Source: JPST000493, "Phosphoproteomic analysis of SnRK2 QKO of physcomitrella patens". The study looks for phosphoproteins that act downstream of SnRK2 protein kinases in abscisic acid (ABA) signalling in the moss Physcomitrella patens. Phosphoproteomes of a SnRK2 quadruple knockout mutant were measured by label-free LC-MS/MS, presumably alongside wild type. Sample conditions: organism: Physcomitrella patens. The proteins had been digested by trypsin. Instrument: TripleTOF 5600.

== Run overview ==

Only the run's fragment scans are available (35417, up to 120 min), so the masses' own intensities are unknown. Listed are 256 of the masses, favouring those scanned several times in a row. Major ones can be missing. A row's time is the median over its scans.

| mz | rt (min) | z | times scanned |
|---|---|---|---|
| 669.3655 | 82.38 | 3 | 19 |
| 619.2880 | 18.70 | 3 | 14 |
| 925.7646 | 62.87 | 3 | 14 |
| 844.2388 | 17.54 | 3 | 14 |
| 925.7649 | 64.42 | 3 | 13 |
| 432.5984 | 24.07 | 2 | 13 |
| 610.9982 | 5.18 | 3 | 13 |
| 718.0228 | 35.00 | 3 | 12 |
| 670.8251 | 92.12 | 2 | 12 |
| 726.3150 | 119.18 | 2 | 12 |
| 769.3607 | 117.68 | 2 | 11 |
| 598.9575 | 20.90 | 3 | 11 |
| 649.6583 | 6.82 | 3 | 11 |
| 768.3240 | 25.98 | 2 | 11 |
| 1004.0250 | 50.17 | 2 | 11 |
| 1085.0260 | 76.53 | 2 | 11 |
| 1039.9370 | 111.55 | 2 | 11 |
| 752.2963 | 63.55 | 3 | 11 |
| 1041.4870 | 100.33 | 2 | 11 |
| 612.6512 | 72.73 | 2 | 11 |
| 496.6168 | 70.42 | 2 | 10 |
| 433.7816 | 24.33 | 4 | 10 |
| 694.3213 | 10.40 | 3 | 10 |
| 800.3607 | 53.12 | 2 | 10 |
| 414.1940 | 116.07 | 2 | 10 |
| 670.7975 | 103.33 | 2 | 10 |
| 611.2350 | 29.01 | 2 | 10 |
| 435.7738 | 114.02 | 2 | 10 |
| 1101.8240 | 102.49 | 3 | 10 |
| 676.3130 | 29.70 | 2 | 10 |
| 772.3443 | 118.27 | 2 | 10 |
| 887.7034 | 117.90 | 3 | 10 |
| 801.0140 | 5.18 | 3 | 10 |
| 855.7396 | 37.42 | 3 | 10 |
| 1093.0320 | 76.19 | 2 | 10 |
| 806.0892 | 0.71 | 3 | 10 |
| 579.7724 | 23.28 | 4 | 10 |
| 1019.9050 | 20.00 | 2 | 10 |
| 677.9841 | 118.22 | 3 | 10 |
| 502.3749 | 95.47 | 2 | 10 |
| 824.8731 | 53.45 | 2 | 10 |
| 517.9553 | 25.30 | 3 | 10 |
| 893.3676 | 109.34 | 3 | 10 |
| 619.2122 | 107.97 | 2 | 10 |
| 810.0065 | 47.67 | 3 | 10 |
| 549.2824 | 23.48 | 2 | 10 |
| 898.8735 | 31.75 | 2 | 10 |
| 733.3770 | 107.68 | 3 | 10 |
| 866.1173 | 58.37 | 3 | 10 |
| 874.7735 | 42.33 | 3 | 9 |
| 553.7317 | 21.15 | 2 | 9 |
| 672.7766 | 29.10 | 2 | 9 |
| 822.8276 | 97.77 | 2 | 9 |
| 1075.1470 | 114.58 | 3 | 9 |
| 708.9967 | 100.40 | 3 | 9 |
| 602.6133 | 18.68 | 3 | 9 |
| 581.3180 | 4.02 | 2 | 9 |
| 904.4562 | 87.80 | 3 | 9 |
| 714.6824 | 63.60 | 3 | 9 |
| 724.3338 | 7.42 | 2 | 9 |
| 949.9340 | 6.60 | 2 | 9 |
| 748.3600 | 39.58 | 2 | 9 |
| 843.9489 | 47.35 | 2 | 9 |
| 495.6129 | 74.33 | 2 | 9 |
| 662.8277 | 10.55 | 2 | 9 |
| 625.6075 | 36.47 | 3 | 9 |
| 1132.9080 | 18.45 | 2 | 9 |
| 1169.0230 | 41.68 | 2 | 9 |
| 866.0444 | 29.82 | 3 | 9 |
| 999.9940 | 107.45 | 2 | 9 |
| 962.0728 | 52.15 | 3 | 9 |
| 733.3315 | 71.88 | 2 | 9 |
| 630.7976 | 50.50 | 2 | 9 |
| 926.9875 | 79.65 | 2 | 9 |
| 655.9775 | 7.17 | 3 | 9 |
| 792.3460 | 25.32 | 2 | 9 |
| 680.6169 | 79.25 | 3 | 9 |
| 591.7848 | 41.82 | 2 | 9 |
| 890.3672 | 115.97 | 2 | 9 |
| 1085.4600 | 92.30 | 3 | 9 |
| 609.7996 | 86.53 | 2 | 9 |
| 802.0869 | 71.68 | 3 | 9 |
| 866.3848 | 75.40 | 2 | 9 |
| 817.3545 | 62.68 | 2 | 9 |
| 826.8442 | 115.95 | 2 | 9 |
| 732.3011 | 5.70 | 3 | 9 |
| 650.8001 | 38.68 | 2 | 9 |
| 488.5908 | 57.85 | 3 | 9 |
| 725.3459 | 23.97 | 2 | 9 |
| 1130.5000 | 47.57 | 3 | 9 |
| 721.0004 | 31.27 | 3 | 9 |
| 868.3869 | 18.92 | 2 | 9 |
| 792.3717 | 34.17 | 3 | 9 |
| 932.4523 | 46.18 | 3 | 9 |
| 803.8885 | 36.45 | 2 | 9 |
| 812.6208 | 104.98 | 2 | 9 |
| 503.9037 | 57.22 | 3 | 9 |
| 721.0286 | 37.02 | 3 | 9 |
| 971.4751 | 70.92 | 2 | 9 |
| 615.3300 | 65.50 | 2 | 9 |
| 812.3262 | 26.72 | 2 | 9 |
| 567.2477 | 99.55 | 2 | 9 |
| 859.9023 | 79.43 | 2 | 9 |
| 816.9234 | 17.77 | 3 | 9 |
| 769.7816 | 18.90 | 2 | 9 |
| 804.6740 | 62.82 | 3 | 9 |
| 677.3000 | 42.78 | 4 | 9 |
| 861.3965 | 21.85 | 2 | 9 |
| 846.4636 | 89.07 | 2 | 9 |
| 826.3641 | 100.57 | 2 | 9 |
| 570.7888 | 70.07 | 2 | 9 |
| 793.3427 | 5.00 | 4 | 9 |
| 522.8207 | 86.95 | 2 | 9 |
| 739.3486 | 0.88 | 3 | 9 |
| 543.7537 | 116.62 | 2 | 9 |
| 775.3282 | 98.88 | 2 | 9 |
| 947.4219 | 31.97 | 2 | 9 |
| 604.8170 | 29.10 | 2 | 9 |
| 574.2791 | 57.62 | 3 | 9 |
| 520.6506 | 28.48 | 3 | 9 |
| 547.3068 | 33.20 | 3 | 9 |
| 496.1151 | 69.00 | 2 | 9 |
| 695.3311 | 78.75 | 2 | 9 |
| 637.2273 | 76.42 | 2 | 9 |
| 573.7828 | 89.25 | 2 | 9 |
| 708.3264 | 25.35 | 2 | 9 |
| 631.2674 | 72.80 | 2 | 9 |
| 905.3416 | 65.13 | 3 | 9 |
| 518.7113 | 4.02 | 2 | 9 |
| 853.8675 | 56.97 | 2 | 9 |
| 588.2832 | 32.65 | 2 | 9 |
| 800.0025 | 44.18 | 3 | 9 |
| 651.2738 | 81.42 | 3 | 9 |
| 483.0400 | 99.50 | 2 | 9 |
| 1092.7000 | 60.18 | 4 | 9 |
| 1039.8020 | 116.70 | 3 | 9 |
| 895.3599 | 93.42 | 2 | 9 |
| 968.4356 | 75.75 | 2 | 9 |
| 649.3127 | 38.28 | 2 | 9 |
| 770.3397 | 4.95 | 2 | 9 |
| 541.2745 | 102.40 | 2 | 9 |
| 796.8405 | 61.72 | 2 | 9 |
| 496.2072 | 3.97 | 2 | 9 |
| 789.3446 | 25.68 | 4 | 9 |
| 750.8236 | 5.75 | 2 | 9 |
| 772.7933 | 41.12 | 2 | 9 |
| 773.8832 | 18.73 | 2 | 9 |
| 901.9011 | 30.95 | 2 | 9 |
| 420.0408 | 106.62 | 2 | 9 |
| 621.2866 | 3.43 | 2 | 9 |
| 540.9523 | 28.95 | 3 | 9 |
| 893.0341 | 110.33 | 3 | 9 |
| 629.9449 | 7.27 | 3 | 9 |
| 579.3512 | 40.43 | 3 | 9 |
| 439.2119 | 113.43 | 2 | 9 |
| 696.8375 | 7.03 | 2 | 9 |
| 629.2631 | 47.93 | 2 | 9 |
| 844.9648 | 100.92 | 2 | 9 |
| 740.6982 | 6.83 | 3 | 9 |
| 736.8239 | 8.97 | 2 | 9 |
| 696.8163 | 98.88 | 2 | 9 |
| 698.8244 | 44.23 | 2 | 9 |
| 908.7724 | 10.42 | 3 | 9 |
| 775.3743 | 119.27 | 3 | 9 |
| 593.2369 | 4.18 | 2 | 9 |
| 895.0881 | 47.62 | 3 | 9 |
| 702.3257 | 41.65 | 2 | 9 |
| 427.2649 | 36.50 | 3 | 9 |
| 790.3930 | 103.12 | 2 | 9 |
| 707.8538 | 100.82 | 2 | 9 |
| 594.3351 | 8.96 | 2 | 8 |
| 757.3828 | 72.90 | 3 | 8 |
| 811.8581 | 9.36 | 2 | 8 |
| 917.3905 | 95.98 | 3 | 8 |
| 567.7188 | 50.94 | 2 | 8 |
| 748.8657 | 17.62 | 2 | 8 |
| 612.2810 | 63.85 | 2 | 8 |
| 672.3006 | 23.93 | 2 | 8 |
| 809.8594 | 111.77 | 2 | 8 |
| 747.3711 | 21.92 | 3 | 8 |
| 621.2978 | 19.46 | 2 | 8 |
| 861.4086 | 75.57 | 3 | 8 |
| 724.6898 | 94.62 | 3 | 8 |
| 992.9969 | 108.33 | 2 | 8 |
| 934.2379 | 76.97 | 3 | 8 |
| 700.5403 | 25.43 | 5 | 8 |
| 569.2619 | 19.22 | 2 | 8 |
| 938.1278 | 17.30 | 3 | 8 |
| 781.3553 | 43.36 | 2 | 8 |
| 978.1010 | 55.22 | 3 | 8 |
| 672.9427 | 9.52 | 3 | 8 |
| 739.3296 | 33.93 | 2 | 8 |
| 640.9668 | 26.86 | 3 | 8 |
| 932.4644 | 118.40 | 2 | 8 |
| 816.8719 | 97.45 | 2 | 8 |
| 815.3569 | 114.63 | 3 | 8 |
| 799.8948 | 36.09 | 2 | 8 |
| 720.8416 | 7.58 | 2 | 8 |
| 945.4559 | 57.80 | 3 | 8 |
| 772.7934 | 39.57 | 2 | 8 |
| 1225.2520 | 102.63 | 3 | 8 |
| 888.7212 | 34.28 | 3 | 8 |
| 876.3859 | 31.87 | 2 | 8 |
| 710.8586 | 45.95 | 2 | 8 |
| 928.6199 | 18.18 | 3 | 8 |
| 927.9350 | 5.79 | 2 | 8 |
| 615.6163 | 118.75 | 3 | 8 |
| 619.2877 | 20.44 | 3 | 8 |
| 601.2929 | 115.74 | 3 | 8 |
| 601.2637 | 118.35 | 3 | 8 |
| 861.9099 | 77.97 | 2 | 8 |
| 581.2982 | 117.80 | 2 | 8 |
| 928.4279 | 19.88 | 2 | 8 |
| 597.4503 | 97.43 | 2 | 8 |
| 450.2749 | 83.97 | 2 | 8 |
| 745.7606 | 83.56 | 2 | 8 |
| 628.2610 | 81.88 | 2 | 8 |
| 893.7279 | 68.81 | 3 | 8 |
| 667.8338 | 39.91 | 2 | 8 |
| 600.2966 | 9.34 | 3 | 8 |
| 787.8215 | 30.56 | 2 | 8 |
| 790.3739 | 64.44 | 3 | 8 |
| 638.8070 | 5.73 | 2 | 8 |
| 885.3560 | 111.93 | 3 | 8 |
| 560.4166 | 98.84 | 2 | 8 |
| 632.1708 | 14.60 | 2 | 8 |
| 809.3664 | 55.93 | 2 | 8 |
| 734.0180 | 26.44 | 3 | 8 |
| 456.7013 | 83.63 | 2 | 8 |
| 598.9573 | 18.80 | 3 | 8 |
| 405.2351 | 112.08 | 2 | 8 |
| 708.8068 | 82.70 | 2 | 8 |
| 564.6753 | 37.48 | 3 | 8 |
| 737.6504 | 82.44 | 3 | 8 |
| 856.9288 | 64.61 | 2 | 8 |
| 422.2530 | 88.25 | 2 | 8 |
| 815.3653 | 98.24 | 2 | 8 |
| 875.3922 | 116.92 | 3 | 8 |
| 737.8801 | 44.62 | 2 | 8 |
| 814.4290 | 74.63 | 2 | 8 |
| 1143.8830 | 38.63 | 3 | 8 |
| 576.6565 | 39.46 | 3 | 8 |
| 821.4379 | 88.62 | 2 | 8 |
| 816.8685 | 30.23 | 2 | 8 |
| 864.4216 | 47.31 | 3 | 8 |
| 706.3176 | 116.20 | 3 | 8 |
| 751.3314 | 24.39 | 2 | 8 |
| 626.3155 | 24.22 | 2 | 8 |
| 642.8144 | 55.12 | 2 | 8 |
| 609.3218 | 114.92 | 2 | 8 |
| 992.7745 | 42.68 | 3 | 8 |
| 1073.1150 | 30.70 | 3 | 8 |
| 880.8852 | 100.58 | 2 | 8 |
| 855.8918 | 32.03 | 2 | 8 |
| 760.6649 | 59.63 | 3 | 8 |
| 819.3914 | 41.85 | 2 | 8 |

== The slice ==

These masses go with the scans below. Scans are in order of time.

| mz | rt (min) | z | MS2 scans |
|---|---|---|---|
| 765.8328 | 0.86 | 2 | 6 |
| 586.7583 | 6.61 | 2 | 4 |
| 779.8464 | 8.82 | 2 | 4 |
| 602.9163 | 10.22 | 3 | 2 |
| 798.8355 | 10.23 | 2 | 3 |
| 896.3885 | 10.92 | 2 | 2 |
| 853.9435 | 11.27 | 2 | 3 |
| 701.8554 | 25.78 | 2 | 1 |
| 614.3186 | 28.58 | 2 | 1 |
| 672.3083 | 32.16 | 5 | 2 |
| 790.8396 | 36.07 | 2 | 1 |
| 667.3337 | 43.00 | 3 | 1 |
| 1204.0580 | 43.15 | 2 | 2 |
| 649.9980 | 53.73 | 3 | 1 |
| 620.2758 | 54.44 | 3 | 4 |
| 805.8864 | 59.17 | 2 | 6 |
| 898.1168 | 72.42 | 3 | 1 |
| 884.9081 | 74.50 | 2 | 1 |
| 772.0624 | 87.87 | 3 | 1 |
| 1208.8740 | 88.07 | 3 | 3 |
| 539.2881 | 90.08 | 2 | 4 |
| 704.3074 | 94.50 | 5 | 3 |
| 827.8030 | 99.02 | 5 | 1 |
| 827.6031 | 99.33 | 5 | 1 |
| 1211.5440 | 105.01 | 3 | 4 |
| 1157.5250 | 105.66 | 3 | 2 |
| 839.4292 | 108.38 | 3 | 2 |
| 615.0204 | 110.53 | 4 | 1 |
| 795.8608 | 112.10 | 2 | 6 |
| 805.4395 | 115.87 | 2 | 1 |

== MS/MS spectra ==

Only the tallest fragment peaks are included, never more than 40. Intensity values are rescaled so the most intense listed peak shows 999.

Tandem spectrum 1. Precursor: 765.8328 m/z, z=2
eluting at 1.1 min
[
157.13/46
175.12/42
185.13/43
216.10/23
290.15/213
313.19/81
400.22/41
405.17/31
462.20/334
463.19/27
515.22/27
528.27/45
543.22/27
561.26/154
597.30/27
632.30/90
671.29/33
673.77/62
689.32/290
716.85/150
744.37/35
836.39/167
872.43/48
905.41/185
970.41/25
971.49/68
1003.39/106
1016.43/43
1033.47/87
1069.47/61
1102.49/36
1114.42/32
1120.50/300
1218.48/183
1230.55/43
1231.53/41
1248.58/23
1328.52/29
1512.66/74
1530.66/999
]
Assigned peaks:
| m/z | ion |
|---|---|
| 175.12 | y1 +R |
| 290.15 | y2 +D |
| 405.17 | y3 +D |
| 462.20 | y4 +G |
| 561.26 | y5 +V |
| 632.30 | y6 +A |
| 689.32 | y7 +G |
| 836.39 | y8 +F |
| 1003.39 | y9 +S[+79.9663] |
| 1218.48 | y11 +SQ |
| 673.77 | y12 2+ +Q |
| 185.13 | b2 +AL |
| 313.19 | b3 +Q |
| 400.22 | b4 +S |
| 528.27 | b5 +Q |
| 970.41 | b9 |
| 1069.47 | b10 +V |
| 905.41 | y9-H3PO4 |
| 1033.47 | y10-H3PO4 |
| 1114.42 | y10-NH3 |
| 1120.50 | y11-H3PO4 |
| 1328.52 | y12-H2O |
| 597.30 | b6-H3PO4 |
| 744.37 | b7-H3PO4 |
| 872.43 | b9-H3PO4 |
| 971.49 | b10-H3PO4 |
| 157.13 | a2 |
| 716.85 | prec-H3PO4 2+ |
| 1530.66 | prec |
| 216.10 | int(QS) |
Possible identities:
#1 ALQSQS[+79.9663]FGAVGDDR - 99%

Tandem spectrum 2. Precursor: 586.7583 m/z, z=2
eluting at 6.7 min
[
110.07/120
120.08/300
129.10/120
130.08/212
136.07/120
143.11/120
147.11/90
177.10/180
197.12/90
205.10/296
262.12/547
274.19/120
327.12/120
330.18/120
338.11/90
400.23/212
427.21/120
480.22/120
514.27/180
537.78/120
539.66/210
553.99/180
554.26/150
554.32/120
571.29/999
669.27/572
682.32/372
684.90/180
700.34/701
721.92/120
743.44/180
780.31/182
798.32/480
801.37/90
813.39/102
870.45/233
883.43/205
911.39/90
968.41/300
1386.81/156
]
Assigned peaks:
| m/z | ion |
|---|---|
| 274.19 | y2 +VR |
| 669.27 | y6 |
| 798.32 | y7 +E |
| 911.39 | y8 +L |
| 968.41 | y9 +G |
| 205.10 | b2 +GF |
| 262.12 | b3 +G |
| 400.23 | y4-H3PO4 |
| 514.27 | y5-H3PO4 |
| 571.29 | y6-H3PO4 |
| 700.34 | y7-H3PO4 |
| 780.31 | y7-H2O |
| 870.45 | y9-H3PO4 |
| 177.10 | a2 |
| 120.08 | Imm-F |
Possible identities:
#1 GFGLEGNGS[+79.9663]VR - 99%

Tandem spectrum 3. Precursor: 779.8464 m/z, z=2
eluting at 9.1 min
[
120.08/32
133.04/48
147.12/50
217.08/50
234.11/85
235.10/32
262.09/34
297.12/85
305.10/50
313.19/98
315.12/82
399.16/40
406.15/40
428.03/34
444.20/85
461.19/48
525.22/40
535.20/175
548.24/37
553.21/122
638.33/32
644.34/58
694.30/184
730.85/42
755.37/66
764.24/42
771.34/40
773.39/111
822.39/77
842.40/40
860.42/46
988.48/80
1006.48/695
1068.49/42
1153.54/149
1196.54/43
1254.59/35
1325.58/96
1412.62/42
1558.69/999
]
Assigned peaks:
| m/z | ion |
|---|---|
| 234.11 | y2 +SQ |
| 694.30 | y6 |
| 822.39 | y7 +K |
| 1006.48 | y9 +PS |
| 1153.54 | y10 +F |
| 1254.59 | y11 +T |
| 305.10 | b3 +SGC[+57.0215] |
| 553.21 | b5 +TF |
| 1196.54 | b11 |
| 1325.58 | b12 +E |
| 1412.62 | b13 +S |
| 217.08 | y2-NH3 |
| 988.48 | y9-H2O |
| 535.20 | b5-H2O |
| 771.34 | prec-NH3 2+ |
| 1558.69 | prec |
| 548.24 | int(PSFES) |
| 644.34 | int(PSKPSF) |
| 120.08 | Imm-F |
| 133.04 | Imm-C(cam) |
Possible identities:
#1 SGC[+57.0215]TFPSKPSFESQ - 99%

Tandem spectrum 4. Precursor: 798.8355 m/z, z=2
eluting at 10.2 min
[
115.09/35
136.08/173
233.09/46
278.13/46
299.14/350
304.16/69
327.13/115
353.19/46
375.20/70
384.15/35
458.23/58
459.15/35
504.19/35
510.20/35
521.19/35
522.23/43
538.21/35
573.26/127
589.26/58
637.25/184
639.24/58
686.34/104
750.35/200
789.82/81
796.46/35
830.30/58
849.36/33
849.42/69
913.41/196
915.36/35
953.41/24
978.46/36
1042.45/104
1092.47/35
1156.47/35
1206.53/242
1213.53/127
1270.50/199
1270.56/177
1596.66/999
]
Assigned peaks:
| m/z | ion |
|---|---|
| 304.16 | y2 +ER |
| 375.20 | y3 +A |
| 522.23 | y4 +M[+15.9949] |
| 637.25 | y5 +D |
| 750.35 | y6 +I |
| 913.41 | y7 +Y |
| 1042.45 | y8 +E |
| 1156.47 | y9 +N |
| 1213.53 | y10 +G |
| 1270.56 | y11 +G |
| 327.13 | b2 +YY |
| 384.15 | b3 +G |
| 458.23 | y4-CH4SO |
| 573.26 | y5-CH4SO |
| 686.34 | y6-CH4SO |
| 1206.53 | y11-CH4SO |
| 830.30 | b7-NH3 |
| 299.14 | a2 |
| 789.82 | prec-H2O 2+ |
| 1596.66 | prec |
| 136.08 | Imm-Y |
Possible identities:
#1 YYGGNEYIDM[+15.9949]AER - 99%

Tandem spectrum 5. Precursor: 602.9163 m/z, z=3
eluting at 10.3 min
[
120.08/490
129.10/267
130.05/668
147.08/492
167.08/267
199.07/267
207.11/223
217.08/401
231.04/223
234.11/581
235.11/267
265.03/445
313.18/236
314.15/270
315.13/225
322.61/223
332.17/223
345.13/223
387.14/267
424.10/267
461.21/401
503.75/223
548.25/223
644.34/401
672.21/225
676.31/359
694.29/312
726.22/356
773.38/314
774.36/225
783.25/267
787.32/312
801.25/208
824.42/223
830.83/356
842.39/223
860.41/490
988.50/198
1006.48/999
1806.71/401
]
Assigned peaks:
| m/z | ion |
|---|---|
| 147.08 | y1 +Q |
| 234.11 | y2 +S |
| 1006.48 | y9 |
| 503.75 | y9 2+ |
| 801.25 | b5 |
| 787.32 | b12 2+ |
| 830.83 | b13 2+ +S |
| 130.05 | y1-NH3 |
| 217.08 | y2-NH3 |
| 783.25 | b5-H2O |
| 235.11 | int(SF) |
| 461.21 | int(PSFE) |
| 644.34 | int(PSKPSF) |
| 120.08 | Imm-F |
Possible identities:
#1 SGC[+305.0682]TFPSKPSFESQ - 35%

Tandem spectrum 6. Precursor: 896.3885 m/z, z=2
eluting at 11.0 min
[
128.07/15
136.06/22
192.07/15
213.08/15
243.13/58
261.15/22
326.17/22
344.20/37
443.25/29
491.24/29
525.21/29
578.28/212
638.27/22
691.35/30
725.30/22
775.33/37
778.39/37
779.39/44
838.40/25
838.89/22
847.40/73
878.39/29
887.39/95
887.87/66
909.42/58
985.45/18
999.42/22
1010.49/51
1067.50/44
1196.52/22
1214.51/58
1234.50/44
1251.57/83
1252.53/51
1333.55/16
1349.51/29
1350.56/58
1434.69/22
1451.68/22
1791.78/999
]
Assigned peaks:
| m/z | ion |
|---|---|
| 491.24 | y4 |
| 578.28 | y5 +S |
| 778.39 | y7 +SI |
| 909.42 | y8 +M |
| 1010.49 | y9 +T |
| 1067.50 | y10 +G |
| 1234.50 | y11 +S[+79.9663] |
| 1349.51 | y12 +D |
| 775.33 | y14 2+ +TV |
| 243.13 | b2 +LE |
| 443.25 | b4 +TV |
| 1214.51 | b11 |
| 1251.57 | y12-H3PO4 |
| 1451.68 | y14-H3PO4 |
| 326.17 | b3-H2O |
| 847.40 | prec-H3PO4 2+ |
| 887.39 | prec-H2O 2+ |
| 887.87 | prec-NH3 2+ |
| 1791.78 | prec |
Possible identities:
#1 LETVDS[+79.9663]GTMSISTENK - 99%

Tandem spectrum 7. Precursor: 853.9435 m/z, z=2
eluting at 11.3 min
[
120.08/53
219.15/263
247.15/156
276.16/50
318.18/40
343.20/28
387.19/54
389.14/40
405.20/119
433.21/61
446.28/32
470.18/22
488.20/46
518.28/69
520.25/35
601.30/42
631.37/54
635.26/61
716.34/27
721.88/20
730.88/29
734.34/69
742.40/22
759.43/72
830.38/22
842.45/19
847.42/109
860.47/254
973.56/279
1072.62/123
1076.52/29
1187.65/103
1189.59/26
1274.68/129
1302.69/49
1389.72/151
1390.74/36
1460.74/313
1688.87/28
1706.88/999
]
Assigned peaks:
| m/z | ion |
|---|---|
| 276.16 | y2 +EK |
| 405.20 | y3 +E |
| 518.28 | y4 +L |
| 631.37 | y5 +L |
| 759.43 | y6 +Q |
| 860.47 | y7 +T |
| 973.56 | y8 +I |
| 1072.62 | y9 +V |
| 1187.65 | y10 +D |
| 1274.68 | y11 +S |
| 1389.72 | y12 +D |
| 1460.74 | y13 +A |
| 730.88 | y13 2+ |
| 247.15 | b2 +FV |
| 318.18 | b3 +A |
| 433.21 | b4 +D |
| 520.25 | b5 +S |
| 635.26 | b6 +D |
| 734.34 | b7 +V |
| 847.42 | b8 +I |
| 1076.52 | b10 +TQ |
| 1189.59 | b11 +L |
| 1302.69 | b12 +L |
| 387.19 | y3-H2O |
| 742.40 | y6-NH3 |
| 842.45 | y7-H2O |
| 721.88 | y13-H2O 2+ |
| 716.34 | b7-H2O |
| 219.15 | a2 |
| 1706.88 | prec |
| 120.08 | Imm-F |
Possible identities:
#1 FVADSDVITQLLEEK - 99%

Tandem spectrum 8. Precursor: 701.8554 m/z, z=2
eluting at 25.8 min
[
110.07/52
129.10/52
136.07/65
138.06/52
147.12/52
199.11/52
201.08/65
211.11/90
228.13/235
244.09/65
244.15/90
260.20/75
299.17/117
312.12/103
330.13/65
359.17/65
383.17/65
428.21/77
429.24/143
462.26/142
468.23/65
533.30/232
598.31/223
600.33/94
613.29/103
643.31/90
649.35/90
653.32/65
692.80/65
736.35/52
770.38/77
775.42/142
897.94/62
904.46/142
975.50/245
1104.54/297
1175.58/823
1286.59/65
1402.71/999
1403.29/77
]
Assigned peaks:
| m/z | ion |
|---|---|
| 260.20 | y2 +IK |
| 462.26 | y4 +SD |
| 533.30 | y5 +A |
| 775.42 | y7 +EL |
| 904.46 | y8 +E |
| 975.50 | y9 +A |
| 1104.54 | y10 +E |
| 1175.58 | y11 +A |
| 228.13 | b2 +VQ |
| 299.17 | b3 +A |
| 428.21 | b4 +E |
| 1286.59 | y12-NH3 |
| 643.31 | y12-H2O 2+ |
| 211.11 | b2-NH3 |
| 1402.71 | prec |
Possible identities:
#1 VQAEAEELASDIK - 99%

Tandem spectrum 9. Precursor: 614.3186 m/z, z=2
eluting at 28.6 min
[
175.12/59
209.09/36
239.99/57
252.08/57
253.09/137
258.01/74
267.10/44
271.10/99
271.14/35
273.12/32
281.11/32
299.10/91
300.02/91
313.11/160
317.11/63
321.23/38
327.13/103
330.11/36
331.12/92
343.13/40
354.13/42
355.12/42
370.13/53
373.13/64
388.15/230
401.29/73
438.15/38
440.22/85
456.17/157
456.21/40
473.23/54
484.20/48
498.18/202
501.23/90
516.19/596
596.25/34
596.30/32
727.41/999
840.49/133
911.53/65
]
Assigned peaks:
| m/z | ion |
|---|---|
| 175.12 | y1 +R |
| 401.29 | y3 +LI |
| 727.41 | y6 +PND |
| 840.49 | y7 +L |
| 911.53 | y8 +A |
| 317.11 | b3 +DSN |
| 388.15 | b4 +A |
| 501.23 | b5 +L |
| 299.10 | b3-H2O |
| 370.13 | b4-H2O |
| 484.20 | b5-NH3 |
| 473.23 | a5 |
| 273.12 | int(SNA) |
| 327.13 | int(PND) |
| 440.22 | int(LPND) |
Possible identities:
#1 DSNALPNDLIR - 99%

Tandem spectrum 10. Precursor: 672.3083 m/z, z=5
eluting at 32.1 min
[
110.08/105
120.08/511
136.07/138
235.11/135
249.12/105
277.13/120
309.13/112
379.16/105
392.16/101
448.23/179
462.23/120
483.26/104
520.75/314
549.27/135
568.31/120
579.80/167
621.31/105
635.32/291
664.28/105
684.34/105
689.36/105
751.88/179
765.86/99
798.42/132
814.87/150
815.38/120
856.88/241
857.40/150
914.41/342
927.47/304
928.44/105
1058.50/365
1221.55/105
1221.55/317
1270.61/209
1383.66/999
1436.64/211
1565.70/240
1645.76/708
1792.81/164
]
Assigned peaks:
| m/z | ion |
|---|---|
| 568.31 | y5 |
| 798.42 | y7 +ET |
| 927.47 | y8 +E |
| 1058.50 | y9 +M |
| 1221.55 | y10 +Y |
| 1436.64 | y12 +SQ |
| 1565.70 | y13 +E |
| 856.88 | y14 2+ +F |
| 914.41 | y15 2+ +D |
| 520.75 | b8 2+ |
| 635.32 | b10 2+ +TQ |
| 1383.66 | b11 +N |
| 765.86 | b12 2+ +F |
| 1645.76 | b13 +D |
| 549.27 | b13 3+ |
| 1792.81 | b14 +F |
| 814.87 | b13-NH3 2+ |
| 379.16 | int(SQY) |
| 120.08 | Imm-F |
Possible identities:
#1 RKEEERPDTQNFDFESQYMEETGHQVK - 90%

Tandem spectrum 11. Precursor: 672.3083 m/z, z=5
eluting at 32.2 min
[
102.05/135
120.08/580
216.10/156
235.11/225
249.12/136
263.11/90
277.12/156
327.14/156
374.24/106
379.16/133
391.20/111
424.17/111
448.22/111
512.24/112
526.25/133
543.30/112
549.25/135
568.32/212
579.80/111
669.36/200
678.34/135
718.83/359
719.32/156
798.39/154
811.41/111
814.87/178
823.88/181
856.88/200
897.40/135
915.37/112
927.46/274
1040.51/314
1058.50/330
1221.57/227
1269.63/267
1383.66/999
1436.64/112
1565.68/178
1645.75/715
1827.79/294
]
Same precursor as scan 10 and at about the same time. Recurring here: that scan's b13, y5, y8, y9, y10, y12, y13 and y14 2+.
Assigned peaks:
| m/z | ion |
|---|---|
| 374.24 | y3 +QVK |
| 568.32 | y5 +GH |
| 669.36 | y6 +T |
| 927.46 | y8 +EE |
| 1058.50 | y9 +M |
| 1221.57 | y10 +Y |
| 1436.64 | y12 +SQ |
| 718.83 | y12 2+ |
| 1565.68 | y13 +E |
| 856.88 | y14 2+ +F |
| 1827.79 | y15 +D |
| 543.30 | b4 |
| 1040.51 | b8 |
| 1269.63 | b10 +TQ |
| 1383.66 | b11 +N |
| 1645.75 | b13 +FD |
| 549.25 | b13 3+ |
| 391.20 | y7-NH3 2+ |
| 811.41 | b6-NH3 |
| 814.87 | b13-NH3 2+ |
| 216.10 | int(SQ) |
| 277.12 | int(FE) |
| 379.16 | int(SQY) |
| 102.05 | Imm-E |
| 120.08 | Imm-F |
Possible identities:
#1 RKEEERPDTQNFDFESQYMEETGHQVK - 99%

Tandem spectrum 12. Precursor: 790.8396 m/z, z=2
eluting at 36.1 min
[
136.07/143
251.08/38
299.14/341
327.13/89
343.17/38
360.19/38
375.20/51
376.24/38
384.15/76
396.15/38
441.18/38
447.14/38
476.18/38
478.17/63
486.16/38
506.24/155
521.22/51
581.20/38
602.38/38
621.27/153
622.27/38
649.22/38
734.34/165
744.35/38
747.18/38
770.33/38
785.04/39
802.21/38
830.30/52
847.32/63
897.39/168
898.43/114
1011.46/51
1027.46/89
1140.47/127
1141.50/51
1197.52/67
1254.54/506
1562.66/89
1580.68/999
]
Against scan 4, the neutral mass is about 15.99 Da lighter. Recurring here: scan 4's b2, b3 and y3. Shifted by that mass: scan 4's y4 to 506.24, y5 to 621.27, y6 to 734.34, y10 to 1197.52, y11 to 1254.54.
Assigned peaks:
| m/z | ion |
|---|---|
| 375.20 | y3 +AER |
| 506.24 | y4 +M |
| 621.27 | y5 +D |
| 734.34 | y6 +I |
| 1197.52 | y10 |
| 1254.54 | y11 +G |
| 327.13 | b2 +YY |
| 384.15 | b3 +G |
| 441.18 | b4 +G |
| 847.32 | b7 +NEY |
| 830.30 | b7-NH3 |
| 299.14 | a2 |
| 136.07 | Imm-Y |
Possible identities:
#1 YYGGNEYIDMAER - 85%
#2 YYGGENYIDMAER - 10%
The order of two neighbouring residues is in doubt.

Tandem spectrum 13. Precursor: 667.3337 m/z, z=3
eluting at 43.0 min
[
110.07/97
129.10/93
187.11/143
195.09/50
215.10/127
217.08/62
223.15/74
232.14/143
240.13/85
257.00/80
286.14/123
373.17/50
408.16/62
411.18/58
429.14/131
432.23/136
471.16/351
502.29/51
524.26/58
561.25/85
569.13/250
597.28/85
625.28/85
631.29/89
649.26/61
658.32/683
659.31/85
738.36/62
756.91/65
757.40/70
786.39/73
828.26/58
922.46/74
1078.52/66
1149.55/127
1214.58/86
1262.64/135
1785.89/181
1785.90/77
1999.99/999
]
Assigned peaks:
| m/z | ion |
|---|---|
| 232.14 | y2 +GR |
| 658.32 | y6 |
| 1078.52 | y9 +YEK |
| 1149.55 | y10 +A |
| 1262.64 | y11 +L |
| 1785.90 | y16 |
| 215.10 | b2 +DV |
| 286.14 | b3 +A |
| 625.28 | b6 +MAH |
| 738.36 | b7 +I |
| 1214.58 | b11 |
| 187.11 | a2 |
| 597.28 | a6 |
| 1999.99 | prec |
| 411.18 | int(AMAH) |
| 110.07 | Imm-H |
Possible identities:
#1 DVAMAHILAYEKPEAEGR - 99%

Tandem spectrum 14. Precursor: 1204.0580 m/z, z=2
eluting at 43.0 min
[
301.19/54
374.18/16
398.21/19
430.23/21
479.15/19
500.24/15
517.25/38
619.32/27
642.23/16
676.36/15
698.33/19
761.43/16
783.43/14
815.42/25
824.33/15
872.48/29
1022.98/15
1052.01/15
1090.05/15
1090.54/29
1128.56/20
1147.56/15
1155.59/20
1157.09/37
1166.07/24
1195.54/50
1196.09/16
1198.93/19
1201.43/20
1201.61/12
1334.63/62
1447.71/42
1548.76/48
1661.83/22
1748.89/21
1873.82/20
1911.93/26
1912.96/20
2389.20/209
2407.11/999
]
Assigned peaks:
| m/z | ion |
|---|---|
| 301.19 | y3 +PGK |
| 430.23 | y4 +E |
| 517.25 | y5 +S |
| 815.42 | y8 +NAL |
| 1090.54 | y10 +FQ |
| 1334.63 | y12 +DE |
| 1447.71 | y13 +L |
| 1548.76 | y14 +T |
| 1661.83 | y15 +L |
| 1748.89 | y16 +S |
| 1911.93 | y17 +Y |
| 500.24 | y5-NH3 |
| 1201.61 | y11-H2O |
| 398.21 | b4-H3PO4 |
| 479.15 | b4-NH3 |
| 642.23 | b5-NH3 |
| 1873.82 | b16-NH3 |
| 1195.54 | prec-NH3 2+ |
| 2407.11 | prec |
Possible identities:
#1 QS[+79.9663]SIYSLTLDEFQNALSEPGK - 55%
#2 QSS[+79.9663]IYSLTLDEFQNALSEPGK - 40%
The fragments leave the site open.

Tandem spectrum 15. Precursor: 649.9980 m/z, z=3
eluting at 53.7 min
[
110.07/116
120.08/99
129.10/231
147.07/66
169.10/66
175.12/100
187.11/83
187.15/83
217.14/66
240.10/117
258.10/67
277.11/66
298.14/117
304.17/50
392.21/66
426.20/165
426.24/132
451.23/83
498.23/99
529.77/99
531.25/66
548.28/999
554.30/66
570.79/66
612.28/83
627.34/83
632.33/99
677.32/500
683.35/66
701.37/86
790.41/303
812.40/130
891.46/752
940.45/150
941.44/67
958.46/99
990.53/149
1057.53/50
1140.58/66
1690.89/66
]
Assigned peaks:
| m/z | ion |
|---|---|
| 451.23 | y3 +FER |
| 548.28 | y4 +P |
| 677.32 | y5 +E |
| 790.41 | y6 +L |
| 891.46 | y7 +T |
| 990.53 | y8 +V |
| 1690.89 | y14 |
| 258.10 | b2 +EQ |
| 701.37 | b6 |
| 958.46 | b8 +EQ |
| 1057.53 | b9 +V |
| 531.25 | y4-NH3 |
| 240.10 | b2-H2O |
| 683.35 | b6-H2O |
| 812.40 | b7-H2O |
| 940.45 | b8-H2O |
| 941.44 | b8-NH3 |
| 1140.58 | b10-H2O |
| 570.79 | b10-H2O 2+ |
| 627.34 | b11-H2O 2+ |
| 426.20 | int(PAEQ) |
| 120.08 | Imm-F |
Possible identities:
#1 EQFKPAEQVTLEPFER - 99%

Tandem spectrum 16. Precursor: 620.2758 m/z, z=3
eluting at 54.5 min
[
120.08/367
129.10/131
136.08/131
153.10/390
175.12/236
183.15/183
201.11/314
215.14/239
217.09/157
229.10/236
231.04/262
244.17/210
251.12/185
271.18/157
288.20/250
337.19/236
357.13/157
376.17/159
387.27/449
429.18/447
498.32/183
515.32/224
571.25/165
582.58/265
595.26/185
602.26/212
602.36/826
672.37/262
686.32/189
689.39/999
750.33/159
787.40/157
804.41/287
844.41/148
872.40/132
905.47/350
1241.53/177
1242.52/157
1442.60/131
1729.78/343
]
Assigned peaks:
| m/z | ion |
|---|---|
| 175.12 | y1 +R |
| 288.20 | y2 +L |
| 387.27 | y3 +V |
| 515.32 | y4 +Q |
| 602.36 | y5 +S |
| 689.39 | y6 +S |
| 804.41 | y7 +D |
| 905.47 | y8 +T |
| 582.58 | y13 3+ |
| 672.37 | y6-NH3 |
| 787.40 | y7-NH3 |
| 750.33 | y11-H2O 2+ |
| 183.15 | a2 |
| 229.10 | int(PM) |
| 120.08 | Imm-F |
Possible identities:
#1 LPMFGC[+305.0682]TDSSQVLR - 80%

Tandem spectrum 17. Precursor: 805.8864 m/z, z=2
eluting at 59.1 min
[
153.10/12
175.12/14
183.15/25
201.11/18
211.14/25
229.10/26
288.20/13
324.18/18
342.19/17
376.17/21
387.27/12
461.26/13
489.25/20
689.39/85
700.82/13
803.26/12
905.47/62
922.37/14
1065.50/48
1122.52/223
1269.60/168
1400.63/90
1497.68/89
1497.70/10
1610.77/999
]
Assigned peaks:
| m/z | ion |
|---|---|
| 175.12 | y1 +R |
| 288.20 | y2 +L |
| 387.27 | y3 +V |
| 689.39 | y6 +SSQ |
| 905.47 | y8 +TD |
| 1065.50 | y9 +C[+57.0215] |
| 1122.52 | y10 +G |
| 1269.60 | y11 +F |
| 1400.63 | y12 +M |
| 700.82 | y12 2+ |
| 1497.68 | y13 +P |
| 211.14 | b2 +LP |
| 342.19 | b3 +M |
| 489.25 | b4 +F |
| 922.37 | b8 |
| 324.18 | b3-H2O |
| 183.15 | a2 |
| 461.26 | a4 |
| 1610.77 | prec |
| 201.11 | int(PM-CO) |
| 229.10 | int(PM) |
| 376.17 | int(PMF) |
Possible identities:
#1 LPMFGC[+57.0215]TDSSQVLR - 99%

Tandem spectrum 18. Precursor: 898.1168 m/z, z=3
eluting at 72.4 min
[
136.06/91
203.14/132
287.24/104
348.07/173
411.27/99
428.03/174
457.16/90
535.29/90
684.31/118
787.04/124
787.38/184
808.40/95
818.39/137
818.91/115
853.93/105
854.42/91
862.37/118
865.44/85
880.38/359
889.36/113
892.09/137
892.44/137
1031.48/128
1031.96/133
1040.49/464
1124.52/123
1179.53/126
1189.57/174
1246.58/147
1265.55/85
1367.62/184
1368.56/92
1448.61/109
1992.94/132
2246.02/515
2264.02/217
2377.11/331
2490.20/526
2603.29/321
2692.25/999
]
Assigned peaks:
| m/z | ion |
|---|---|
| 203.14 | y2 +IA |
| 808.40 | b8 |
| 818.39 | b16 2+ |
| 853.93 | b17 2+ +A |
| 1992.94 | b20 +GND |
| 1040.49 | b21 2+ +S |
| 2264.02 | b23 +PS |
| 2377.11 | b24 +L |
| 2490.20 | b25 +L |
| 2603.29 | b26 +I |
| 1031.48 | b21-H2O 2+ |
| 1031.96 | b21-NH3 2+ |
| 2246.02 | b23-H2O |
| 892.44 | prec-NH3 3+ |
Possible identities:
#1 SQALEAHAASFASHQVAGNDSPSLLIA - 55%

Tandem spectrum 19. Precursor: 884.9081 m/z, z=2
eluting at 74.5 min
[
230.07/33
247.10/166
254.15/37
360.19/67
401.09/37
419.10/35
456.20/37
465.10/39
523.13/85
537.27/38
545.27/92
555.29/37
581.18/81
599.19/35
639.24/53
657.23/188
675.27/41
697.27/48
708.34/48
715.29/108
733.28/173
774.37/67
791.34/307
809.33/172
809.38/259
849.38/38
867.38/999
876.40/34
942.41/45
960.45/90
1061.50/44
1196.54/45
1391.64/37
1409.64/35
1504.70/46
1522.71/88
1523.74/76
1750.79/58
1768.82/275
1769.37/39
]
Assigned peaks:
| m/z | ion |
|---|---|
| 247.10 | y2 +NN |
| 360.19 | y3 +I |
| 545.27 | y5 +NA |
| 708.34 | y6 +Y |
| 809.38 | y7 +T |
| 1196.54 | y10 +NSW |
| 774.37 | b8 |
| 960.45 | b9 +W |
| 1061.50 | b10 +T |
| 1409.64 | b13 +YNA |
| 1522.71 | b14 +I |
| 254.15 | b3-H2O |
| 456.20 | b5-H2O |
| 555.29 | b6-H2O |
| 1391.64 | b13-H2O |
| 1504.70 | b14-H2O |
| 876.40 | prec-NH3 2+ |
| 1768.82 | prec |
Possible identities:
#1 ASIDSVNSWTYNAINN - 90%

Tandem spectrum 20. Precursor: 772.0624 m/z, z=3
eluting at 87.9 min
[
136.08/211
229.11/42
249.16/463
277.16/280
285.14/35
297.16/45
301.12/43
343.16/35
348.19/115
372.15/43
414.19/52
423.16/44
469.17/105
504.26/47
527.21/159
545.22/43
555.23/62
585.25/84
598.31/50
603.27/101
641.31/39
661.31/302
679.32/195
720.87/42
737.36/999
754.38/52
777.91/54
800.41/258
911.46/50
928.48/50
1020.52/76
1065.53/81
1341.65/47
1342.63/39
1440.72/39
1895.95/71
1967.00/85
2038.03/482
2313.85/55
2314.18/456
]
Assigned peaks:
| m/z | ion |
|---|---|
| 504.26 | y4 |
| 800.41 | y7 +PAQ |
| 928.48 | y8 +Q |
| 1065.53 | y9 +H |
| 1341.65 | y11 +EF |
| 1440.72 | y12 +V |
| 720.87 | y12 2+ |
| 1895.95 | y16 |
| 1967.00 | y17 +A |
| 2038.03 | y18 +A |
| 277.16 | b2 +YL |
| 348.19 | b3 +A |
| 911.46 | y8-NH3 |
| 249.16 | a2 |
| 2314.18 | prec |
| 285.14 | int(FH) |
| 297.16 | int(QPA) |
| 301.12 | int(AND) |
| 343.16 | int(NDL) |
| 372.15 | int(AAND) |
| 136.08 | Imm-Y |
Possible identities:
#1 YLAANDLLVEFHQPAQEEVK - 90%

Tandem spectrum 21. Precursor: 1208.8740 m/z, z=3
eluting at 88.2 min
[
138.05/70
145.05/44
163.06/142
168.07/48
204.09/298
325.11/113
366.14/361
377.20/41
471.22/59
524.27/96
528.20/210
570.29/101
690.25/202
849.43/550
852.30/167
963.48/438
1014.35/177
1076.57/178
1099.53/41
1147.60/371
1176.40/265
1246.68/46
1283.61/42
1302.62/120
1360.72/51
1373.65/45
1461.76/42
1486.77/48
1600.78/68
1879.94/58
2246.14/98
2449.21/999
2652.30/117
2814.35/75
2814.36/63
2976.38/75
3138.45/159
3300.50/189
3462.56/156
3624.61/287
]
Assigned peaks:
| m/z | ion |
|---|---|
| 377.20 | y3 +ETK |
| 524.27 | y4 +F |
| 849.43 | y7 +PDL |
| 963.48 | y8 +N |
| 1076.57 | y9 +L |
| 1147.60 | y10 +A |
| 1246.68 | y11 +V |
| 1360.72 | y12 +N |
| 1461.76 | y13 +T |
| 471.22 | b5 |
| 570.29 | b6 +V |
| 1099.53 | b11 |
| 138.05 | HexNAc fragment |
| 168.07 | HexNAc-2H2O |
| 204.09 | HexNAc |
| 366.14 | HexHexNAc |
| 528.20 | Hex2HexNAc |
| 2246.14 | Y0 |
| 2449.21 | Y1 |
| 2652.30 | Y2 |
| 2814.35 | Y3 |
| 2976.38 | Y4 |
| 3138.45 | Y5 |
| 3624.61 | prec |
Possible identities:
#1 DGANLVN[+1378.4757]TTNVALNPDLFETK - 90%

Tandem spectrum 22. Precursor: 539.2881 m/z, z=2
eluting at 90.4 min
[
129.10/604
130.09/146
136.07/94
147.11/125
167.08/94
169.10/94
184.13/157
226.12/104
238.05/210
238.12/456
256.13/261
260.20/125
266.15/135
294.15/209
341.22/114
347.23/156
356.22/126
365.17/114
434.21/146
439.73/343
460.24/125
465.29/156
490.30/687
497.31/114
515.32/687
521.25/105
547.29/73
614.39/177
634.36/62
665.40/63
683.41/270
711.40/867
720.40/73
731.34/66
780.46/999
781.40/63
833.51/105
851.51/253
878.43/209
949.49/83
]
Assigned peaks:
| m/z | ion |
|---|---|
| 147.11 | y1 +K |
| 260.20 | y2 +I |
| 347.23 | y3 +S |
| 515.32 | y5 +PA |
| 614.39 | y6 +V |
| 878.43 | y8 +PS[+79.9663] |
| 439.73 | y8 2+ |
| 949.49 | y9 +A |
| 731.34 | b7 |
| 129.10 | y1-H2O |
| 130.09 | y1-NH3 |
| 497.31 | y5-H2O |
| 683.41 | y7-H3PO4 |
| 780.46 | y8-H3PO4 |
| 851.51 | y9-H3PO4 |
| 720.40 | b8-H3PO4 |
| 490.30 | prec-H3PO4 2+ |
| 238.12 | int(PAS-H2O) |
| 256.13 | int(PAS) |
Possible identities:
#1 KAPS[+79.9663]VPASIK - 99%

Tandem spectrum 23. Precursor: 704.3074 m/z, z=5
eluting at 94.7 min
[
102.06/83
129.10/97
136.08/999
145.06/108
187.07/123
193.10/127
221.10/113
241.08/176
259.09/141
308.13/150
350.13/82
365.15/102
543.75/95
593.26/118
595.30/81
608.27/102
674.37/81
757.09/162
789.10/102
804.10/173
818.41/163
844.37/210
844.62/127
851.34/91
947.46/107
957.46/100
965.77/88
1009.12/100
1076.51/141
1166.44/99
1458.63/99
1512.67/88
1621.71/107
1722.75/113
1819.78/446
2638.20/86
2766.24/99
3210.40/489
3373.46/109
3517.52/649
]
Assigned peaks:
| m/z | ion |
|---|---|
| 957.46 | y8 |
| 543.75 | y9 2+ +E |
| 608.27 | y10 2+ +E |
| 1458.63 | y12 +NE |
| 1621.71 | y13 +Y |
| 1722.75 | y14 +T |
| 1819.78 | y15 +P |
| 2766.24 | y23 |
| 965.77 | y24 3+ +E |
| 1512.67 | y25 2+ +E |
| 3210.40 | y27 +GE |
| 3373.46 | y28 +Y |
| 145.06 | b2 +SG |
| 308.13 | b3 +Y |
| 365.15 | b4 +G |
| 595.30 | y5-NH3 |
| 3517.52 | prec |
| 350.13 | int(YGE) |
| 102.06 | Imm-E |
| 136.08 | Imm-Y |
Possible identities:
#1 SGYGEEEESGYREPKPTYNEEESEESGHRR - 90%

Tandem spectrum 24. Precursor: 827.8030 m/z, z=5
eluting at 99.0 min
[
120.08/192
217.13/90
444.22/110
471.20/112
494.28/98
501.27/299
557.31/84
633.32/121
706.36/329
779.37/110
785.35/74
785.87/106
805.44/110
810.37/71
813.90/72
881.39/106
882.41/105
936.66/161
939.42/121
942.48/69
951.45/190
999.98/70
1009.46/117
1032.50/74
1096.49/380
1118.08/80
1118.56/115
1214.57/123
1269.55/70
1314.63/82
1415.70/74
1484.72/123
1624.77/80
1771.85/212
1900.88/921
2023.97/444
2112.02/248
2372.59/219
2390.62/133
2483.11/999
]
Assigned peaks:
| m/z | ion |
|---|---|
| 633.32 | y6 |
| 881.39 | y8 +TM[+15.9949] |
| 1009.46 | y10 +GA |
| 1096.49 | y11 +S |
| 2023.97 | y20 |
| 494.28 | b4 |
| 706.36 | b6 +PD |
| 805.44 | b7 +V |
| 942.48 | b8 +H |
| 1314.63 | b11 +EDQ |
| 1484.72 | b13 +VA |
| 1771.85 | b16 +SAE |
| 1900.88 | b17 +E |
| 1032.50 | y11-CH4SO |
| 1624.77 | b15-H2O |
| 444.22 | int(PFAQ) |
| 120.08 | Imm-F |
Possible identities:
#1 RHSLPDVHEDQVASAEEPLPFAQISNAVSGATM[+15.9949]GDNVTK as its M+1 isotope - 90%

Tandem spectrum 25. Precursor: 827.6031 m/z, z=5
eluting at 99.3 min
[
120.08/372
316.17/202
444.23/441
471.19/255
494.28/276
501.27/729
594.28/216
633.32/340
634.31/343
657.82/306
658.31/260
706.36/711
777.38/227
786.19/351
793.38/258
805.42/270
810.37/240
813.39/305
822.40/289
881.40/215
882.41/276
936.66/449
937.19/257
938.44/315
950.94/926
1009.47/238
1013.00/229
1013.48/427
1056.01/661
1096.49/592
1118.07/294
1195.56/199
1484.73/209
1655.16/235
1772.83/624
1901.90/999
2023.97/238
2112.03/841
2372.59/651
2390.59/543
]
Assigned peaks:
| m/z | ion |
|---|---|
| 633.32 | y6 |
| 881.40 | y8 +TM[+15.9949] |
| 1009.47 | y10 +GA |
| 1096.49 | y11 +S |
| 1195.56 | y12 +V |
| 2023.97 | y20 |
| 494.28 | b4 |
| 706.36 | b6 +PD |
| 805.42 | b7 +V |
| 657.82 | b11 2+ |
| 1484.73 | b13 +VA |
| 950.94 | b17 2+ |
| 1056.01 | b19 2+ +PL |
| 1013.48 | b28 3+ |
| 777.38 | b14-H2O 2+ |
| 813.39 | b15-NH3 2+ |
| 316.17 | int(PFA) |
| 444.23 | int(PFAQ) |
| 120.08 | Imm-F |
Possible identities:
#1 RHSLPDVHEDQVASAEEPLPFAQISNAVSGATM[+15.9949]GDNVTK - 90%

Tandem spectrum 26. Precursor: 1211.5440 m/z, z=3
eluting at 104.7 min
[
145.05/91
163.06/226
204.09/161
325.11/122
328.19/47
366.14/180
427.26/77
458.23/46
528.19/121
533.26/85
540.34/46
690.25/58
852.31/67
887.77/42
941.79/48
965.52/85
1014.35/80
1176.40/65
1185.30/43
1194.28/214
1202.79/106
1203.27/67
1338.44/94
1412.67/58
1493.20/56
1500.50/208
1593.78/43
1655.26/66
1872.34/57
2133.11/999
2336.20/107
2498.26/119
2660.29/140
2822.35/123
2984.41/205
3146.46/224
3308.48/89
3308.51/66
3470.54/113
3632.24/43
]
Assigned peaks:
| m/z | ion |
|---|---|
| 458.23 | y4 |
| 328.19 | b3 +DVI |
| 427.26 | b4 +V |
| 540.34 | b5 +L |
| 204.09 | HexNAc |
| 366.14 | HexHexNAc |
| 528.19 | Hex2HexNAc |
| 965.52 | Y0 2+ |
| 2133.11 | Y1 |
| 2336.20 | Y2 |
| 2498.26 | Y3 |
| 2660.29 | Y4 |
| 2822.35 | Y5 |
Possible identities:
#1 DVIVLGASN[+1702.5813]FTELISSHK - 90%

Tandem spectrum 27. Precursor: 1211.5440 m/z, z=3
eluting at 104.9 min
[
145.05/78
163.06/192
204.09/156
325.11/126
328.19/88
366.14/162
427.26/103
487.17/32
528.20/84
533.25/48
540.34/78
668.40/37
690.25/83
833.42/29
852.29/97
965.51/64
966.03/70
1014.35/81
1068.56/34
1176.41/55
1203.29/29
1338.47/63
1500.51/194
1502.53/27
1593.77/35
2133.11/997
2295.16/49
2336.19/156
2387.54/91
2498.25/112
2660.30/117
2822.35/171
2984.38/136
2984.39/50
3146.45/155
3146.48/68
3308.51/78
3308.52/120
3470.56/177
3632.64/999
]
Assigned peaks:
| m/z | ion |
|---|---|
| 328.19 | b3 +DVI |
| 427.26 | b4 +V |
| 540.34 | b5 +L |
| 668.40 | b7 +GA |
| 204.09 | HexNAc |
| 366.14 | HexHexNAc |
| 528.20 | Hex2HexNAc |
| 833.42 | Y3 3+ |
| 965.51 | Y0 2+ |
| 2133.11 | Y1 |
| 2336.19 | Y2 |
| 2498.25 | Y3 |
| 2660.30 | Y4 |
| 2822.35 | Y5 |
Possible identities:
#1 DVIVLGASN[+1702.5813]FTELISSHK - 90%

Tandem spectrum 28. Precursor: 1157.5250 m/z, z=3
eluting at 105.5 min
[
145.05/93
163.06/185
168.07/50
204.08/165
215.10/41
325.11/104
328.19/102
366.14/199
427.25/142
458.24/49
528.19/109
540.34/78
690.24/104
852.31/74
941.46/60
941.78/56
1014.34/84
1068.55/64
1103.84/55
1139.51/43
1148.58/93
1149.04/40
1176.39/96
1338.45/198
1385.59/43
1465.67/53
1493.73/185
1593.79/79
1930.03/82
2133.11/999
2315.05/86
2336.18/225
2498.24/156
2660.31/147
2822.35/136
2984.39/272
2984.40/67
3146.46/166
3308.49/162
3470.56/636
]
Assigned peaks:
| m/z | ion |
|---|---|
| 458.24 | y4 |
| 328.19 | b3 +DVI |
| 427.25 | b4 +V |
| 540.34 | b5 +L |
| 168.07 | HexNAc-2H2O |
| 204.08 | HexNAc |
| 366.14 | HexHexNAc |
| 528.19 | Hex2HexNAc |
| 941.46 | Y5 3+ |
| 1930.03 | Y0 |
| 2133.11 | Y1 |
| 2336.18 | Y2 |
| 2498.24 | Y3 |
| 2660.31 | Y4 |
| 2822.35 | Y5 |
| 3470.56 | prec |
Possible identities:
#1 DVIVLGASN[+1540.5285]FTELISSHK - 90%

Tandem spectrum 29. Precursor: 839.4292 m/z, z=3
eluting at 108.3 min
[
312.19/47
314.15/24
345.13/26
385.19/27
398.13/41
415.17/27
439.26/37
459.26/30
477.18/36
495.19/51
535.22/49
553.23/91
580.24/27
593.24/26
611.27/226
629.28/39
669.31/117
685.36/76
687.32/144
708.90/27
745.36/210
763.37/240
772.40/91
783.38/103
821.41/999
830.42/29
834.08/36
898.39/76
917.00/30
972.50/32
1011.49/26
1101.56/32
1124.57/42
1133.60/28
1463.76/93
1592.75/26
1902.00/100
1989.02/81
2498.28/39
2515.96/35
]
Assigned peaks:
| m/z | ion |
|---|---|
| 783.38 | y7 |
| 898.39 | y8 +D |
| 1011.49 | y9 +L |
| 1124.57 | y10 +L |
| 1463.76 | y13 +PEI |
| 1902.00 | y17 |
| 1989.02 | y18 +S |
| 398.13 | b4-NH3 |
Possible identities:
#1 QDNGLSPIVEPEILLDGEHGIDR - 90%

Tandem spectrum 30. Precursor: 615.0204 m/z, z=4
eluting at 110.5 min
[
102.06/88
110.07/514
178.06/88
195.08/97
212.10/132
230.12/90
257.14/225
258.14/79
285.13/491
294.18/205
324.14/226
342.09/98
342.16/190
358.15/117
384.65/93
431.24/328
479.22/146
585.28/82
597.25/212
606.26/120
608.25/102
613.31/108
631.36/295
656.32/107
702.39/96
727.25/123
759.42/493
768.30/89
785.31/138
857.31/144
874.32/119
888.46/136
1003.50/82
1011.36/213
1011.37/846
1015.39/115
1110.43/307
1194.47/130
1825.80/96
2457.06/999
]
Assigned peaks:
| m/z | ion |
|---|---|
| 294.18 | y2 +FK |
| 431.24 | y3 +H |
| 631.36 | y5 +TV |
| 702.39 | y6 +A |
| 759.42 | y7 +G |
| 888.46 | y8 +E |
| 1003.50 | y9 +D |
| 285.13 | b2 +HF |
| 342.16 | b3 +G |
| 479.22 | b4 +H |
| 608.25 | b5 +E |
| 768.30 | b6 +C[+57.0215] |
| 384.65 | b6 2+ |
| 1011.37 | b8 +QD |
| 1110.43 | b9 +V |
| 606.26 | b10 2+ +T |
| 785.31 | b13 2+ +QDD |
| 324.14 | b3-H2O |
| 1194.47 | b10-NH3 |
| 597.25 | b10-H2O 2+ |
| 257.14 | a2 |
| 2457.06 | prec |
| 212.10 | int(TQ-H2O) |
| 230.12 | int(TQ) |
| 110.07 | Imm-H |
Possible identities:
#1 HFGHEC[+57.0215]QDVTQDDEGATVHFK - 99%

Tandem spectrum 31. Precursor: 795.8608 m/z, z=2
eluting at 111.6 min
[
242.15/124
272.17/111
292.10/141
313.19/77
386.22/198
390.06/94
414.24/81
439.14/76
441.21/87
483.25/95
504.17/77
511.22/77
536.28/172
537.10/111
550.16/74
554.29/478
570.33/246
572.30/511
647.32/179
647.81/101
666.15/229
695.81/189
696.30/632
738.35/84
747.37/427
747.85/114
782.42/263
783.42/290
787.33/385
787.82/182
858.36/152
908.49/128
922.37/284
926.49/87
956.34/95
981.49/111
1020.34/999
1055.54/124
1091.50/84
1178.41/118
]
Assigned peaks:
| m/z | ion |
|---|---|
| 272.17 | y2 +PR |
| 386.22 | y3 +N |
| 570.33 | y5 +LA |
| 782.42 | y7 +PD |
| 695.81 | y12 2+ |
Possible identities:
#1 LSPSQS[+79.9663]EPDLANPR - 75%
#2 LSPS[+79.9663]QSEPDLANPR - 10%
The fragments leave the site open.

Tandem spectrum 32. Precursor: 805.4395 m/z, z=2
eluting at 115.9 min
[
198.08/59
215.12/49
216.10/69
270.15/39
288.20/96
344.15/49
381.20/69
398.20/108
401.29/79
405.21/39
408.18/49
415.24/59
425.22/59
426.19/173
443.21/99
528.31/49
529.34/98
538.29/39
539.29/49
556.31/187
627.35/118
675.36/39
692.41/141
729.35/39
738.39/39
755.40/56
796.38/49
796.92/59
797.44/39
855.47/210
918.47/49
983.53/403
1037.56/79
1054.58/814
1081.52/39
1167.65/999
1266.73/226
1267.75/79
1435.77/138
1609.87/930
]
Assigned peaks:
| m/z | ion |
|---|---|
| 288.20 | y2 +IR |
| 401.29 | y3 +L |
| 529.34 | y4 +Q |
| 692.41 | y5 +Y |
| 855.47 | y6 +Y |
| 983.53 | y7 +Q |
| 1054.58 | y8 +A |
| 1167.65 | y9 +I |
| 1266.73 | y10 +V |
| 216.10 | b3 +GAS |
| 556.31 | b6 +QVI |
| 627.35 | b7 +A |
| 755.40 | b8 +Q |
| 918.47 | b9 +Y |
| 1081.52 | b10 +Y |
| 1435.77 | b13 +QLI |
| 1037.56 | y8-NH3 |
| 425.22 | b5-H2O |
| 426.19 | b5-NH3 |
| 538.29 | b6-H2O |
| 539.29 | b6-NH3 |
| 738.39 | b8-NH3 |
| 796.92 | prec-NH3 2+ |
| 1609.87 | prec |
Possible identities:
#1 GASQVIAQYYQLIR - 99%

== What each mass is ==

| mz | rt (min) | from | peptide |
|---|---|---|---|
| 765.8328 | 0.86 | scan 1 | ALQSQS[+79.9663]FGAVGDDR |
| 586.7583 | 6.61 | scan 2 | GFGLEGNGS[+79.9663]VR |
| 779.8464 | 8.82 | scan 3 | SGC[+57.0215]TFPSKPSFESQ |
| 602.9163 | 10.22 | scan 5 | SGC[+305.0682]TFPSKPSFESQ (only a guess) |
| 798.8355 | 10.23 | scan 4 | YYGGNEYIDM[+15.9949]AER |
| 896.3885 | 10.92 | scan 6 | LETVDS[+79.9663]GTMSISTENK |
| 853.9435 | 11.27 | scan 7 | FVADSDVITQLLEEK |
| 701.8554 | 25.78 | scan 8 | VQAEAEELASDIK |
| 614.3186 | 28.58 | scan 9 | DSNALPNDLIR |
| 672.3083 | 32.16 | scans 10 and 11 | RKEEERPDTQNFDFESQYMEETGHQVK |
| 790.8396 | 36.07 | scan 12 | YYGGNEYIDMAER |
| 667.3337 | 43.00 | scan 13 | DVAMAHILAYEKPEAEGR |
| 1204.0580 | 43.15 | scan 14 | QS[+79.9663]SIYSLTLDEFQNALSEPGK (site uncertain) |
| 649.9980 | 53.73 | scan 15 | EQFKPAEQVTLEPFER |
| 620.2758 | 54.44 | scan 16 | LPMFGC[+305.0682]TDSSQVLR (uncertain) |
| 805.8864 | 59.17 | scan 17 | LPMFGC[+57.0215]TDSSQVLR |
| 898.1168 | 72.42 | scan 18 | SQALEAHAASFASHQVAGNDSPSLLIA (uncertain) |
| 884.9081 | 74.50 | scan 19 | ASIDSVNSWTYNAINN |
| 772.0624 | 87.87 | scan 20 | YLAANDLLVEFHQPAQEEVK |
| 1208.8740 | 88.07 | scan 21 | DGANLVN[+1378.4757]TTNVALNPDLFETK |
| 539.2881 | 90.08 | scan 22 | KAPS[+79.9663]VPASIK |
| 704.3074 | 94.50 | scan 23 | SGYGEEEESGYREPKPTYNEEESEESGHRR |
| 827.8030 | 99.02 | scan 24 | RHSLPDVHEDQVASAEEPLPFAQISNAVSGATM[+15.9949]GDNVTK as its M+1 isotope |
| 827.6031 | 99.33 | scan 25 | RHSLPDVHEDQVASAEEPLPFAQISNAVSGATM[+15.9949]GDNVTK |
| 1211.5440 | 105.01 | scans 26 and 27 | DVIVLGASN[+1702.5813]FTELISSHK |
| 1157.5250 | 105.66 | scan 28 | DVIVLGASN[+1540.5285]FTELISSHK |
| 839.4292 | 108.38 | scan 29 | QDNGLSPIVEPEILLDGEHGIDR |
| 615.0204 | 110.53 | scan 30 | HFGHEC[+57.0215]QDVTQDDEGATVHFK |
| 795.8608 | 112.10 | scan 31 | LSPSQS[+79.9663]EPDLANPR (site uncertain) |
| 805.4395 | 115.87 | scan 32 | GASQVIAQYYQLIR |